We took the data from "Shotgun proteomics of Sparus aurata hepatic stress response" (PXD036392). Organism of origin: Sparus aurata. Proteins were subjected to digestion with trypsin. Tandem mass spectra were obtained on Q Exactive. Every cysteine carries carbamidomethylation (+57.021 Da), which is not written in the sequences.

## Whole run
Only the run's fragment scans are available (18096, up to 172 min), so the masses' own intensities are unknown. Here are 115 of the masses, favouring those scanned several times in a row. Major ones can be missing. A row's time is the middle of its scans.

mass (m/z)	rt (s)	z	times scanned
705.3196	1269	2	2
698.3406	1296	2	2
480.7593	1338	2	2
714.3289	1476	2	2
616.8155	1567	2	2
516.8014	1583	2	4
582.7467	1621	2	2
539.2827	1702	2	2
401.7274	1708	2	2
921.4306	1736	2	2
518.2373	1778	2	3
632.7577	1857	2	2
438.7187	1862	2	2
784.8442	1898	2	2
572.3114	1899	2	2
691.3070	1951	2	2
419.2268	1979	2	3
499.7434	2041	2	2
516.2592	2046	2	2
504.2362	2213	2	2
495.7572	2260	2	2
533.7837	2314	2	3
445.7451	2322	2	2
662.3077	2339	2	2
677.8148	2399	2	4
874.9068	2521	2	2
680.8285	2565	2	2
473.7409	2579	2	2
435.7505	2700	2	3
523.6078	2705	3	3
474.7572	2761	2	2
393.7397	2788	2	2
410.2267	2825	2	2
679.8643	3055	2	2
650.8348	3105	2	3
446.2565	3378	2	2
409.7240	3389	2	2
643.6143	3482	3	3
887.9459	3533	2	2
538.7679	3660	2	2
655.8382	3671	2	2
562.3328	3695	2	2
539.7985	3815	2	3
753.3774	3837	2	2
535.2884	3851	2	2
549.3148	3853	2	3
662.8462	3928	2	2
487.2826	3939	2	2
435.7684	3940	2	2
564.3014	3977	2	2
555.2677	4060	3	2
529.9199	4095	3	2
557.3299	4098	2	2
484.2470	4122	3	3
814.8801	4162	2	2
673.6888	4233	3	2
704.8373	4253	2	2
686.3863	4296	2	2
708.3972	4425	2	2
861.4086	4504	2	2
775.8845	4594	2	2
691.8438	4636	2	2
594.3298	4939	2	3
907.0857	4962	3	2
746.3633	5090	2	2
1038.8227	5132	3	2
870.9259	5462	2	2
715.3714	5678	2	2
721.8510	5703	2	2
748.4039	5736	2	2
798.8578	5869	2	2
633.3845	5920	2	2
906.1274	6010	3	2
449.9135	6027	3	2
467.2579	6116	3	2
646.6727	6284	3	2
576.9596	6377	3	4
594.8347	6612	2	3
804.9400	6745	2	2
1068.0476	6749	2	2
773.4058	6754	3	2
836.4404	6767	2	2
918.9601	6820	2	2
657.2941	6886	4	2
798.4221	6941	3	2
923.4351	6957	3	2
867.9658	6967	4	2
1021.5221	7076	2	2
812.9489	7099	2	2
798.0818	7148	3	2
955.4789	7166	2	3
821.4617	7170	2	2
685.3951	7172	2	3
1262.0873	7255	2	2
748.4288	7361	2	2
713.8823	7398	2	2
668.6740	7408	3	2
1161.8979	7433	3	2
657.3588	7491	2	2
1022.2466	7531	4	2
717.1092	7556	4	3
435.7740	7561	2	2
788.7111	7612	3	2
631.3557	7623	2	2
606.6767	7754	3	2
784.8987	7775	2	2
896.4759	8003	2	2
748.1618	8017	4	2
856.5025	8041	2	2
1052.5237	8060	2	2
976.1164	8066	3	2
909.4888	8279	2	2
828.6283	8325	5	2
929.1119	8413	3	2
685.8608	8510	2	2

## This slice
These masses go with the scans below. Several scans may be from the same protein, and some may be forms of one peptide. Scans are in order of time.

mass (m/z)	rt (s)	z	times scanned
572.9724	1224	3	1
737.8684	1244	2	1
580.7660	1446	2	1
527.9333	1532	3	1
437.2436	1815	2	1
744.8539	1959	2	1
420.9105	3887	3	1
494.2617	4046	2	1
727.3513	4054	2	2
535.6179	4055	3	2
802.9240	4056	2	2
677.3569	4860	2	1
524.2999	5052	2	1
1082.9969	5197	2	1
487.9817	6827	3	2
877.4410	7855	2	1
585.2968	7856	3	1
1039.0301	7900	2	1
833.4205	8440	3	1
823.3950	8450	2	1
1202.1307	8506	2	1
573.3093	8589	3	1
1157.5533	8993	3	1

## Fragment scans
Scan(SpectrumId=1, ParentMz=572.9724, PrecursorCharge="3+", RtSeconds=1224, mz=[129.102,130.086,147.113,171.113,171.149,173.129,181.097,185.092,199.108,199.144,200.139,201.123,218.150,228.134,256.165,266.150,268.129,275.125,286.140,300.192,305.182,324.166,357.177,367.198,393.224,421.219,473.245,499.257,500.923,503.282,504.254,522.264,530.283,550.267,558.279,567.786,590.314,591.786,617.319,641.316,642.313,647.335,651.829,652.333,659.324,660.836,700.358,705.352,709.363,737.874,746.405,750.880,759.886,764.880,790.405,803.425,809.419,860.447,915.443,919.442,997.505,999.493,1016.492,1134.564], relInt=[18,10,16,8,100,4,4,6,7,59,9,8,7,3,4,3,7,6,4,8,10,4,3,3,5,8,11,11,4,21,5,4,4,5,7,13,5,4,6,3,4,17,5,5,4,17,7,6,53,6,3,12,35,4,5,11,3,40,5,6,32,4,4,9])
Proposed sequence: VVTPSVHHGGVGSPTSAK
Estimated confidence: very strong, 99%
Protein: Acyl-coenzyme A thioesterase 11 (ACOT11, A0A671XTR2)
Peak assignments:
129.10 → y1-H2O
130.09 → y1-NH3
147.11 → y1
171.11 → int. TP-CO
171.15 → a2
181.10 → int. TP-H2O
185.09 → int. PS
199.11 → int. TP
199.14 → b2
200.14 → y2-H2O
201.12 → y2-NH3
218.15 → y2
268.13 → int. TPS-H2O
275.13 → int. HH
286.14 → int. TPS
300.19 → b3
305.18 → y3
324.17 → int. SVH
357.18 → int. PTSA
421.22 → int. PSVH
473.25 → y15^3
499.26 → y11^2
503.28 → y5
558.28 → int. PSVHH
567.79 → y12^2
590.31 → y6
617.32 → y13^2
647.34 → y7
651.83 → y14-H2O^2
652.33 → y14-H2O^2 13C
660.84 → y14^2
700.36 → y15-H2O^2
709.36 → y15^2
746.41 → y8
750.88 → y16-H2O^2
759.89 → y16^2
803.43 → y9
809.42 → y17^2
860.45 → y10
997.51 → y11
1134.56 → y12

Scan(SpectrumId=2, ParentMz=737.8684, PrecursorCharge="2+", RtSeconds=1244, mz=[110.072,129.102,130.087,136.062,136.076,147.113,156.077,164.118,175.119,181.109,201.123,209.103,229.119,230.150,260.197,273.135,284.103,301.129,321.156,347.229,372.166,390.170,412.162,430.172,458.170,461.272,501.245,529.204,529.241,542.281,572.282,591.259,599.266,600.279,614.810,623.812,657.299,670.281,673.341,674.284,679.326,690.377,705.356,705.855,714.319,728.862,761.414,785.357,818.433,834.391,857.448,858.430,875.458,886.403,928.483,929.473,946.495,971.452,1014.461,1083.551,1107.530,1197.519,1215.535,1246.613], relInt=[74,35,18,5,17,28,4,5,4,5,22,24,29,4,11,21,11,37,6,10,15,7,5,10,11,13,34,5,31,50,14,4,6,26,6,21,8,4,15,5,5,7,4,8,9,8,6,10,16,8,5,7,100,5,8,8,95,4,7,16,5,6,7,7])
Proposed sequence: VEYHAGGATQNSIK
Estimated confidence: very strong, 99%
Protein: adenosine kinase (ADK, A0A671YU26)
Peak assignments:
110.07 → immonium H
129.10 → y1-H2O
130.09 → y1-NH3
136.08 → immonium Y
147.11 → y1
181.11 → int. HA-CO
201.12 → a2
209.10 → int. HA
229.12 → b2
260.20 → y2
273.14 → int. YH-CO
301.13 → int. YH
347.23 → y3
372.17 → int. YHA
412.16 → int. EYH-H2O
430.17 → int. EYH
461.27 → y4
501.25 → a4
529.24 → b4
542.28 → y11^2
572.28 → a5
599.27 → b12-H2O^2
600.28 → b5
614.81 → y12-H2O^2
623.81 → y12^2
657.30 → b6
679.33 → y13-H2O^2
690.38 → y6
714.32 → b7
728.86 → parent-H2O^2
761.41 → y7
785.36 → b8
818.43 → y8
857.45 → y9-H2O
858.43 → y9-NH3
875.46 → y9
886.40 → b9
928.48 → y10-H2O
929.47 → y10-NH3
946.50 → y10
1014.46 → b10
1083.55 → y11
1197.52 → b12-H2O
1215.54 → b12
1246.61 → y12

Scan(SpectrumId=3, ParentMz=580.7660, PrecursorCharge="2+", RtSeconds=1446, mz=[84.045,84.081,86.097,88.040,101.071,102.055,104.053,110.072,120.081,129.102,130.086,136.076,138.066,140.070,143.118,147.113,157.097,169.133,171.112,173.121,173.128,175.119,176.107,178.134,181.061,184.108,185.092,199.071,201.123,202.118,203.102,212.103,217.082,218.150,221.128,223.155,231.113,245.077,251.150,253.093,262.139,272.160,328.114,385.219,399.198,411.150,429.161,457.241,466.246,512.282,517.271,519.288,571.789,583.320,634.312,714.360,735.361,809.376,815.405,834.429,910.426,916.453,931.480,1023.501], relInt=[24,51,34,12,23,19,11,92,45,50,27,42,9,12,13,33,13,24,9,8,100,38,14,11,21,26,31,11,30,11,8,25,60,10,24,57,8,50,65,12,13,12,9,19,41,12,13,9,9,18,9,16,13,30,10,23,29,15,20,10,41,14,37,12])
Proposed sequence: DETTMALHDK
Estimated confidence: very strong, 99%
Protein: adenosine kinase (ADK, A0A671YU26)
Peak assignments:
84.05 → immonium E-H2O
84.08 → immonium K-NH3
86.10 → immonium L/I
88.04 → a1
102.06 → immonium E
104.05 → immonium M
110.07 → immonium H
129.10 → y1-H2O
130.09 → y1-NH3
147.11 → y1
217.08 → a2
245.08 → b2
262.14 → y2
328.11 → b3-H2O
399.20 → y3
429.16 → b4-H2O
512.28 → y4
583.32 → y5
714.36 → y6
815.41 → y7
916.45 → y8

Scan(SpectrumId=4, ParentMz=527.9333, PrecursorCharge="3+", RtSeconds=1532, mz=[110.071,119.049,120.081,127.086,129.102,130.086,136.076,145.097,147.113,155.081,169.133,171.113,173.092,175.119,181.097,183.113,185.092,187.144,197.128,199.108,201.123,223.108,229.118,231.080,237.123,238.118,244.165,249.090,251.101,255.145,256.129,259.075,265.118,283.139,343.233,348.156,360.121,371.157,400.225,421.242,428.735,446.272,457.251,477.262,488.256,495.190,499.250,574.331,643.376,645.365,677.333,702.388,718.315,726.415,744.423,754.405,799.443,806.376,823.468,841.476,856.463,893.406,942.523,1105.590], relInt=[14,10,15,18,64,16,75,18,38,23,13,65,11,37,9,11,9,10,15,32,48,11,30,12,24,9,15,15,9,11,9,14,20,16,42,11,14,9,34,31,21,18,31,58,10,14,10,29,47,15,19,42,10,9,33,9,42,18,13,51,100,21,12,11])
Proposed sequence: VEM[Oxidation]TYTPTN[Deamidated]GKPVK
Estimated confidence: strong, 95%
Protein: Isocitrate dehydrogenase [NADP] (IDH1, A0A671YFF8)
Peak assignments:
129.10 → y1-H2O
130.09 → y1-NH3
136.08 → immonium Y
147.11 → y1
201.12 → a2
229.12 → b2
343.23 → y3
348.16 → a3
371.16 → int. PTN[Deamidated]G
421.24 → y8^2
499.25 → int. PTN[Deamidated]GK
643.38 → y6
677.33 → y12^2
726.42 → y7-H2O
744.42 → y7
823.47 → y8-H2O
841.48 → y8
942.52 → y9
1105.59 → y10

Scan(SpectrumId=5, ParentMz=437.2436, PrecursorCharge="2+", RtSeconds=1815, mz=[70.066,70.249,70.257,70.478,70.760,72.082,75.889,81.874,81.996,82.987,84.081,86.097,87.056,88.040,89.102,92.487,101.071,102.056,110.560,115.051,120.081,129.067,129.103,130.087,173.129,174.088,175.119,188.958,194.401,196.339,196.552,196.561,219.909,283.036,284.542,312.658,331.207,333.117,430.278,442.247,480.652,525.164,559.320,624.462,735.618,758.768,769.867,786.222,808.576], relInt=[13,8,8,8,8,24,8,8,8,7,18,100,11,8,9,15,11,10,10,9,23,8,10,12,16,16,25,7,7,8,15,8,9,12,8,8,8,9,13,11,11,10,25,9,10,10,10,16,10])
Proposed sequence: NSIEVGVR
Estimated confidence: moderate, 75%
Protein: Acyl-coenzyme A thioesterase 11 (ACOT11, A0A671XTR2), if the peptide is right
Peak assignments:
72.08 → immonium V
86.10 → immonium L/I
87.06 → a1
102.06 → immonium E
174.09 → a2
175.12 → y1
331.21 → y3
430.28 → y4
559.32 → y5

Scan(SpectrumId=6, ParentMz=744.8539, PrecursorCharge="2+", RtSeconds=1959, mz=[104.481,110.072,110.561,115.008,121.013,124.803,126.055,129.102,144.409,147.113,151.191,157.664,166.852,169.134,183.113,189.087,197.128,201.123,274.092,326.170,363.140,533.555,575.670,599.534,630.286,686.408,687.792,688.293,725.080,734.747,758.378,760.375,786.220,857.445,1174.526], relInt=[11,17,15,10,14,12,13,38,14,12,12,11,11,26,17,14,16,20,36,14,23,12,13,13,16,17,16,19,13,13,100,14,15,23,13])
Proposed sequence: unassigned

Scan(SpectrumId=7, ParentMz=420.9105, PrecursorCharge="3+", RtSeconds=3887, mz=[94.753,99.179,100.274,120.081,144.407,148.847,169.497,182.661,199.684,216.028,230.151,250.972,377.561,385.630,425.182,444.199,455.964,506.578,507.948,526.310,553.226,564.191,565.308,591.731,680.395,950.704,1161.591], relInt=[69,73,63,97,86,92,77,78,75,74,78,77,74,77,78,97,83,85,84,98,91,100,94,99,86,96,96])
Proposed sequence: GRVVNVASVFGR
Estimated confidence: weak, 60%
Protein: Dehydrogenase/reductase 9 (DHRS9, A0A671UUN0), if the peptide is right
Peak assignments:
120.08 → immonium F
526.31 → b5
565.31 → y5

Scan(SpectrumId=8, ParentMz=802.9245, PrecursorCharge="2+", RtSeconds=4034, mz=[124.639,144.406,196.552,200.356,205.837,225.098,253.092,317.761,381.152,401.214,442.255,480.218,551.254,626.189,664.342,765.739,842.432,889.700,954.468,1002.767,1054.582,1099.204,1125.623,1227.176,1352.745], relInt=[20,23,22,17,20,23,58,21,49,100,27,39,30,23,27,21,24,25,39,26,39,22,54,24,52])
Proposed sequence: DHGAVALVVVQDPER
Estimated confidence: very strong, 99%
Protein: 3-hydroxyanthranilate 3,4-dioxygenase (HAAO, A0A671V7P0)
Peak assignments:
225.10 → a2
253.09 → b2
381.15 → b4
401.21 → y3
480.22 → b5
551.25 → b6
664.34 → b7
842.43 → y7
1054.58 → y9
1125.62 → y10
1352.75 → y13

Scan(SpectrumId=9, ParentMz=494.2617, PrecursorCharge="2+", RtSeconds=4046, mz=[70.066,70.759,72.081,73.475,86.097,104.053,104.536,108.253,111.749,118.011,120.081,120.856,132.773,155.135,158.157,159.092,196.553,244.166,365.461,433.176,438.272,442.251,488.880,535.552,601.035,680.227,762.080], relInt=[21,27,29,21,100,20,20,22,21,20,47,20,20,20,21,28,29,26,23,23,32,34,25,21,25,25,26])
Proposed sequence: [Acetyl]-SSFSVPPPK
Estimated confidence: strong, 90%
Protein: Alanine--glyoxylate aminotransferase (AGXT, A0A671VS72)
Peak assignments:
70.07 → immonium P
72.08 → immonium V
120.08 → immonium F
244.17 → y2
433.18 → b4-H2O
438.27 → y4

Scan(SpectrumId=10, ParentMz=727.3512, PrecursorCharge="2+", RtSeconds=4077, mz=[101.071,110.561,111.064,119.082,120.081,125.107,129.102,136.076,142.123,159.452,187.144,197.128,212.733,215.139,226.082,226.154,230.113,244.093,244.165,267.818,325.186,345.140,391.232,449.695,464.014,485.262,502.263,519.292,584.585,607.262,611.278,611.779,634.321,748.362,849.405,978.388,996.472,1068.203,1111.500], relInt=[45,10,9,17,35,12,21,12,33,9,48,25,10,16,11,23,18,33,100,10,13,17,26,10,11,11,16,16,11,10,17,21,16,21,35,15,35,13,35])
Proposed sequence: LTQDFTNDQFPK
Estimated confidence: very strong, 99%
Protein: Aspartate aminotransferase (GOT1, A0A671W439)
Peak assignments:
101.07 → immonium Q
120.08 → immonium F
129.10 → y1-H2O
187.14 → a2
197.13 → b2-H2O
215.14 → b2
226.15 → y2-H2O
230.11 → int. TQ
244.09 → int. QD
244.17 → y2
325.19 → b3-H2O
345.14 → int. TQD
391.23 → y3
502.26 → y4-NH3
519.29 → y4
611.28 → y10-H2O^2
611.78 → y10-NH3^2
634.32 → y5
748.36 → y6
849.41 → y7
996.47 → y8
1111.50 → y9

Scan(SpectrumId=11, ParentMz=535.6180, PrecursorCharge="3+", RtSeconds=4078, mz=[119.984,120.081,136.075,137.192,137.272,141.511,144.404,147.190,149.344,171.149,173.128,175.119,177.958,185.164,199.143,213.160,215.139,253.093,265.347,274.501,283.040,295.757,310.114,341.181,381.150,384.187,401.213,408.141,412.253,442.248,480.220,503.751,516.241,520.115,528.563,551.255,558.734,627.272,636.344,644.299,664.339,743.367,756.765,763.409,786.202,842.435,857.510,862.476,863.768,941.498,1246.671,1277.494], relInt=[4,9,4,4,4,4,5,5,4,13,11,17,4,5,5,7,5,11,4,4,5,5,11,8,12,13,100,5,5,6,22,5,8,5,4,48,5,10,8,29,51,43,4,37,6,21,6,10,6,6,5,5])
The same neutral mass as scan 8, in a different charge state. Recurring here: scan 8's b2, b4, b5, b6, b7, y3 and y7.
Proposed sequence: DHGAVALVVVQDPER
Estimated confidence: very strong, 99%
Protein: 3-hydroxyanthranilate 3,4-dioxygenase (HAAO, A0A671V7P0)
Peak assignments:
171.15 → int. VV-CO
175.12 → y1
185.16 → int. LV-CO
199.14 → int. VV
213.16 → int. LV
253.09 → b2
310.11 → b3
381.15 → b4
384.19 → y3-NH3
401.21 → y3
480.22 → b5
516.24 → y4
551.26 → b6
627.27 → y5-NH3
636.34 → a7
644.30 → y5
664.34 → b7
743.37 → y6
763.41 → b8
842.44 → y7
862.48 → b9
941.50 → y8

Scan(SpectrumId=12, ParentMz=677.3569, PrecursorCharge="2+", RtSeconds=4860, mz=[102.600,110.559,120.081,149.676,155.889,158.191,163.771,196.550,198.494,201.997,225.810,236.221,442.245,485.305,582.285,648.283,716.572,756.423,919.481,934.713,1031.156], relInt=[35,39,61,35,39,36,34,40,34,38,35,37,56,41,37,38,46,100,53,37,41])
Proposed sequence: FSSLYPSSPLAGK
Estimated confidence: strong, 90%
Protein: Terpene cyclase/mutase family member (LSS, A0A671UA05)
Peak assignments:
120.08 → immonium F
485.31 → y5
756.42 → y8
919.48 → y9

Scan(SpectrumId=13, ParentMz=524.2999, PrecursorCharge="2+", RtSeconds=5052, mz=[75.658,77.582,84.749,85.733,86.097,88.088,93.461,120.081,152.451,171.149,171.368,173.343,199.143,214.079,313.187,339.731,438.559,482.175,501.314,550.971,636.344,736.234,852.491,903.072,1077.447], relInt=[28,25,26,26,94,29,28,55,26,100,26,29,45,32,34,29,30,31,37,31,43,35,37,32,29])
Proposed sequence: VVNVASVFGR
Estimated confidence: strong, 90%
Protein: Dehydrogenase/reductase 9 (DHRS9, A0A671UUN0)
Peak assignments:
120.08 → immonium F
171.15 → a2
199.14 → b2
313.19 → b3
636.34 → y6

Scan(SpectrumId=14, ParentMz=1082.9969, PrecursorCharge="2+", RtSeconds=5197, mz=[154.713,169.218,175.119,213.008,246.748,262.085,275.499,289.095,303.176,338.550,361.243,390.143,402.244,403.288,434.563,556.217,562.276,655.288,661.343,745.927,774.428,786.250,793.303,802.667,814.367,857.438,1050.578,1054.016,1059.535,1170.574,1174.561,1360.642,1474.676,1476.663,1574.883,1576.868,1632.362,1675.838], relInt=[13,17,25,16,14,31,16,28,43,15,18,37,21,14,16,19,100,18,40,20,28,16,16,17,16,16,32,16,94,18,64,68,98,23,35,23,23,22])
Proposed sequence: TCQTTVNWDGNNLVCVQR
Estimated confidence: very strong, 99%
Protein: Cellular retinoic acid-binding protein 1 (rbp5, A0A671WK85)
Peak assignments:
175.12 → y1
262.09 → b2
289.10 → int. CQ
303.18 → y2
390.14 → b3
402.24 → y3
562.28 → y4
661.34 → y5
774.43 → y6
1059.54 → y9
1174.56 → y10
1360.64 → y11
1474.68 → y12

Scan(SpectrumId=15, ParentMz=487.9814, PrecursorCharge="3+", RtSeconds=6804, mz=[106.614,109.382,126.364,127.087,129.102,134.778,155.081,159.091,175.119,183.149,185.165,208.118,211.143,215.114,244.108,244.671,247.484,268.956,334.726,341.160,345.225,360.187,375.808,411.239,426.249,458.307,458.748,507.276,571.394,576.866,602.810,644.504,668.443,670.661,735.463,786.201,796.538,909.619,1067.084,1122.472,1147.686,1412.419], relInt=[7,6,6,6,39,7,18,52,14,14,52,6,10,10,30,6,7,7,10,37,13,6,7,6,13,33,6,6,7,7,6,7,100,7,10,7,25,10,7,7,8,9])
Proposed sequence: LVPGWIKPIIIGR
Estimated confidence: very strong, 99%
Protein: Isocitrate dehydrogenase [NADP] (IDH1, A0A671YFF8)
Peak assignments:
127.09 → int. PG-CO
155.08 → int. PG
159.09 → immonium W
175.12 → y1
183.15 → int. PI-CO
185.17 → a2
211.14 → int. PI
215.11 → y2-NH3
244.11 → int. GW
334.73 → y6^2
341.16 → int. PGW
345.23 → y3
458.31 → y4
571.39 → y5
576.87 → y10^2
668.44 → y6
796.54 → y7
909.62 → y8

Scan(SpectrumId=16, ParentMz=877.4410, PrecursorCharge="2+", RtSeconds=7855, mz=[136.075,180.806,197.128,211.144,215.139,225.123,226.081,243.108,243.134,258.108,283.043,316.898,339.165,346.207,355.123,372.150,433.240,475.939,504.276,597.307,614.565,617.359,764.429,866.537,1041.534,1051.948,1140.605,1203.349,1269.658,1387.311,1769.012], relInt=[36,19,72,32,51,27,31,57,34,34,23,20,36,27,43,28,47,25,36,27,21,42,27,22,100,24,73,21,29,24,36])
Proposed sequence: EINQEVYNFLASAGAK
Estimated confidence: very strong, 99%
Protein: Aconitate hydratase, mitochondrial (ACO2, A0A671U1I2)
Peak assignments:
136.08 → immonium Y
215.14 → a2
225.12 → b2-H2O
243.11 → int. NQ
243.13 → b2
258.11 → int. QE
339.17 → b3-H2O
346.21 → y4
372.15 → int. NQE
433.24 → y5
504.28 → y6
617.36 → y7
764.43 → y8
1041.53 → y10
1140.61 → y11
1269.66 → y12

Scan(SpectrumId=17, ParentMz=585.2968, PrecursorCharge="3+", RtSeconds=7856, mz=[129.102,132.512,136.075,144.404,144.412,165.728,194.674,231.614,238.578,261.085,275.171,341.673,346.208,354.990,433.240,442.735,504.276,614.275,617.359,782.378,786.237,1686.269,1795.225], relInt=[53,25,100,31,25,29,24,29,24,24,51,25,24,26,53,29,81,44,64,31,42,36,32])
Same neutral mass as scan 16, at another charge and at about the same time. Recurring here: scan 16's y4, y5, y6 and y7.
Proposed sequence: EINQEVYNFLASAGAK
Estimated confidence: strong, 90%
Protein: Aconitate hydratase, mitochondrial (ACO2, A0A671U1I2)
Peak assignments:
129.10 → y1-H2O
136.08 → immonium Y
275.17 → y3
346.21 → y4
433.24 → y5
504.28 → y6
614.28 → b5
617.36 → y7

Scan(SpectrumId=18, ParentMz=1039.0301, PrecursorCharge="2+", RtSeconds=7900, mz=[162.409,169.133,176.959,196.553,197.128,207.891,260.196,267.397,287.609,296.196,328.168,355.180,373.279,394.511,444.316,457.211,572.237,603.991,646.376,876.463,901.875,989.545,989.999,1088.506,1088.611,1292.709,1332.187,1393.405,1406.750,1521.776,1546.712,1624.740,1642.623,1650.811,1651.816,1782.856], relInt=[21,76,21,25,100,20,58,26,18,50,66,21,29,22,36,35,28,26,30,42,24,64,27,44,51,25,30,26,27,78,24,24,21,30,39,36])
Proposed sequence: VPVMEDNGFVLTESDAILK
Estimated confidence: very strong, 99%
Protein: glutathione transferase (gstt2, A0A671U3S8)
Peak assignments:
169.13 → a2
197.13 → b2
260.20 → y2
296.20 → b3
328.17 → int. PVM
373.28 → y3
444.32 → y4
457.21 → int. PVME
572.24 → int. PVMED
646.38 → y6
876.46 → y8
989.55 → y9
1088.51 → b10
1088.61 → y10
1292.71 → y12
1406.75 → y13
1521.78 → y14
1650.81 → y15
1651.82 → y15 13C

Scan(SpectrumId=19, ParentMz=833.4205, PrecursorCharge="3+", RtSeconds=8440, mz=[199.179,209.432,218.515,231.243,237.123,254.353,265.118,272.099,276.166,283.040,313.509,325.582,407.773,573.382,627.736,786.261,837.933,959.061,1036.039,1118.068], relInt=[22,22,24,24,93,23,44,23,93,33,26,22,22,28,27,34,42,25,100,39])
Proposed sequence: TYYPADILTLEAEIRQETDTR
Estimated confidence: weak, 60%
Protein: Alpha glucosidase 2 (gaa2, A0A671TJB7), if the peptide is right
Peak assignments:
237.12 → a2
265.12 → b2
276.17 → y2
837.93 → y14^2
1036.04 → y18^2

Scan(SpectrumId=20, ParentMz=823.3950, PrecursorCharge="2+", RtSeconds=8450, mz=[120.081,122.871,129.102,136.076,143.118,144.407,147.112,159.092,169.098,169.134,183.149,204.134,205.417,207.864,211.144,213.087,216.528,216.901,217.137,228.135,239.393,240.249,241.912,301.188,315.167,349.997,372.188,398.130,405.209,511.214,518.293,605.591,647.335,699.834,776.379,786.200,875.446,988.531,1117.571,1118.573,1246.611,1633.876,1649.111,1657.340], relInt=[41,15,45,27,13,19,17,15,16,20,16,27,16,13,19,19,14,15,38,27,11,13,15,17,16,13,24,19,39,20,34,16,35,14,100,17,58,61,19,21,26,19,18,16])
Proposed sequence: GDGGLEELVEELNSGK
Estimated confidence: strong, 90%
Protein: Drebrin-like b (DBNL, A0A671YCF7)
Peak assignments:
129.10 → y1-H2O
147.11 → y1
204.13 → y2
228.14 → int. LN
315.17 → int. LNS
372.19 → int. LNSG
405.21 → y4
511.21 → b6-H2O
518.29 → y5
647.34 → y6
776.38 → y7
875.45 → y8
988.53 → y9
1117.57 → y10
1118.57 → y10 13C
1246.61 → y11

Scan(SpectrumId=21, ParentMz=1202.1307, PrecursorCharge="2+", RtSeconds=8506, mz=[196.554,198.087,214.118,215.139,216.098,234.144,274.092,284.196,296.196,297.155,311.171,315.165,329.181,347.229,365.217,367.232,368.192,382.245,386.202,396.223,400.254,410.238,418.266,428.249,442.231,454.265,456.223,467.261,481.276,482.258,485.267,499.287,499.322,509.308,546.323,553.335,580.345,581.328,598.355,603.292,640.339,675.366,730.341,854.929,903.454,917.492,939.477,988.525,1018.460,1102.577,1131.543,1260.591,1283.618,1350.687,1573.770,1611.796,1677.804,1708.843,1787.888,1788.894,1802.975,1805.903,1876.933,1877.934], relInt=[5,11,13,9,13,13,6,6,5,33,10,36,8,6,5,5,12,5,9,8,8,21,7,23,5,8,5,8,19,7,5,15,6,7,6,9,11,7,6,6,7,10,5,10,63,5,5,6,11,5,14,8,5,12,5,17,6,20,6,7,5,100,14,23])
Proposed sequence: VNTIVAPPGGFFTNAEIEQALSK
Estimated confidence: very strong, 99%
Protein: Alanine--glyoxylate aminotransferase (AGXT, A0A671VS72)
Peak assignments:
198.09 → int. NT-H2O
214.12 → b2
215.14 → int. TI
216.10 → int. NT
234.14 → y2
284.20 → int. IVA
297.16 → b3-H2O
311.17 → int. NTI-H2O
315.17 → b3
329.18 → int. NTI
347.23 → y3
365.22 → int. VAPP
400.25 → y4-H2O
410.24 → b4-H2O
418.27 → y4
428.25 → b4
442.23 → int. IEQA
456.22 → int. PPGGF
509.31 → b5-H2O
546.32 → y5
580.35 → b6-H2O
581.33 → b6-NH3
598.36 → b6
603.29 → int. PPGGFF
675.37 → y6
854.93 → y16^2
903.45 → y17^2
917.49 → y8
988.53 → y9
1102.58 → y10
1350.69 → y12
1611.80 → y15
1708.84 → y16
1787.89 → y17-H2O
1788.89 → y17-H2O 13C
1805.90 → y17
1876.93 → y18
1877.93 → y18 13C

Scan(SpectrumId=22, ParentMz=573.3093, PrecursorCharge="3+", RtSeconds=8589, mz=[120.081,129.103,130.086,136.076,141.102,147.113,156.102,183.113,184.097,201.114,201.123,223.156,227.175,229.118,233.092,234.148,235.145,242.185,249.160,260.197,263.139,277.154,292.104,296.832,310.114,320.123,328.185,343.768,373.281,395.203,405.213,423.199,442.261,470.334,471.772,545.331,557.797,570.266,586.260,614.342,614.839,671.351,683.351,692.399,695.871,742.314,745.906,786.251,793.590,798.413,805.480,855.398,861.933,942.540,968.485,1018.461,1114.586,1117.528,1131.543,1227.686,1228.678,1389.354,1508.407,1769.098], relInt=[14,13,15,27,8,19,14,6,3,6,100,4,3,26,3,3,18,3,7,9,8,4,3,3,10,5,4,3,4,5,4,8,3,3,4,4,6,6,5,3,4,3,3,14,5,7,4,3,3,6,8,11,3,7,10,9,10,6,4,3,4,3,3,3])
Proposed sequence: DIVYIGDHIFGDILK
Estimated confidence: very strong, 99%
Protein: 5'-nucleotidase, cytosolic IIb (nt5c2b, A0A671U8F5)
Peak assignments:
120.08 → immonium F
129.10 → y1-H2O
130.09 → y1-NH3
136.08 → immonium Y
147.11 → y1
201.12 → a2
227.18 → int. IL
229.12 → b2
235.15 → int. VY-CO
242.19 → y2-H2O
249.16 → int. YI-CO
260.20 → y2
263.14 → int. VY
277.15 → int. YI
310.11 → int. GDH
320.12 → int. FGD
328.19 → b3
373.28 → y3
423.20 → int. IGDH
471.77 → y8^2
545.33 → y5
557.80 → y10^2
614.34 → y11^2
614.84 → y11^2 13C
692.40 → y6
695.87 → y12^2
805.48 → y7
942.54 → y8
1114.59 → y10
1227.69 → y11

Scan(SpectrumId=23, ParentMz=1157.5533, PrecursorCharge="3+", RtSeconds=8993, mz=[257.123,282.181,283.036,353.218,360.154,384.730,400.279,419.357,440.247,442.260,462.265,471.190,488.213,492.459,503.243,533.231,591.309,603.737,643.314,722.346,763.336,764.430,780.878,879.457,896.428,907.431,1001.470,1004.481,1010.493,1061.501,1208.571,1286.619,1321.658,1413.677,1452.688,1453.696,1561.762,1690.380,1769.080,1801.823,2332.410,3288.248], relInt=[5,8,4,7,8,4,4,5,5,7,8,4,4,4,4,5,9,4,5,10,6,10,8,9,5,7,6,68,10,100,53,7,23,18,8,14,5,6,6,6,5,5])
Proposed sequence: PALASGGPIDMFGAQFETEVMLFGPGQMETSVR
Estimated confidence: very strong, 99%
Protein: 3-hydroxyanthranilate 3,4-dioxygenase (HAAO, A0A671V7P0)
Peak assignments:
257.12 → int. GAQ
282.18 → b3
353.22 → b4
440.25 → b5
462.27 → y4
591.31 → y5
722.35 → y6
764.43 → b9
879.46 → b10
907.43 → y8
1004.48 → y9
1010.49 → b11
1061.50 → y10
1208.57 → y11
1321.66 → y12
1413.68 → b15
1452.69 → y13

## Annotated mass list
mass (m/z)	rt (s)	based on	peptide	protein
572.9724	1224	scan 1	VVTPSVHHGGVGSPTSAK	ACOT11
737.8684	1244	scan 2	VEYHAGGATQNSIK	ADK
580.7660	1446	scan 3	DETTMALHDK	ADK
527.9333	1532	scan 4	VEM[Oxidation]TYTPTN[Deamidated]GKPVK	IDH1
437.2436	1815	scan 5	NSIEVGVR (uncertain)	ACOT11, if the peptide is right
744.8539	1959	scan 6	unknown	-
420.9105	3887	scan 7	GRVVNVASVFGR (uncertain)	DHRS9, if the peptide is right
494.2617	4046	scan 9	[Acetyl]-SSFSVPPPK	AGXT
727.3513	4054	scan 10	LTQDFTNDQFPK	GOT1
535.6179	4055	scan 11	DHGAVALVVVQDPER	HAAO
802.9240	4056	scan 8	DHGAVALVVVQDPER	HAAO
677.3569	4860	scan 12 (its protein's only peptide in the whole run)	FSSLYPSSPLAGK	LSS (rests on one peptide)
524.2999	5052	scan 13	VVNVASVFGR	DHRS9
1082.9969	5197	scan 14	TCQTTVNWDGNNLVCVQR	rbp5
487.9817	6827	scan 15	LVPGWIKPIIIGR	IDH1
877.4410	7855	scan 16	EINQEVYNFLASAGAK	ACO2
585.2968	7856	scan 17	EINQEVYNFLASAGAK	ACO2
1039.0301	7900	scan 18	VPVMEDNGFVLTESDAILK	gstt2
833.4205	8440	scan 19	TYYPADILTLEAEIRQETDTR (uncertain)	gaa2, if the peptide is right
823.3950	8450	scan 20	GDGGLEELVEELNSGK	DBNL
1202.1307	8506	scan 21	VNTIVAPPGGFFTNAEIEQALSK	AGXT
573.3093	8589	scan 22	DIVYIGDHIFGDILK	nt5c2b
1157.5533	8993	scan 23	PALASGGPIDMFGAQFETEVMLFGPGQMETSVR	HAAO

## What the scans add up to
- Scans 2 and 3: 2 peptides of adenosine kinase (ADK, A0A671YU26). These scans cover residues 84-97 and 295-304 of its 405 residues.
- Scans 4 and 15: 2 peptides of Isocitrate dehydrogenase [NADP] (IDH1, A0A671YFF8). These scans cover residues 126-138 and 158-171 of its 420 residues.
- Scans 8, 11 and 23: 2 peptides of 3-hydroxyanthranilate 3,4-dioxygenase (HAAO, A0A671V7P0). These scans cover residues 195-227 and 270-284 of its 287 residues.
- Scans 9 and 21: 2 peptides of Alanine--glyoxylate aminotransferase (AGXT, A0A671VS72). These scans cover residues 32-40 and 151-173 of its 421 residues.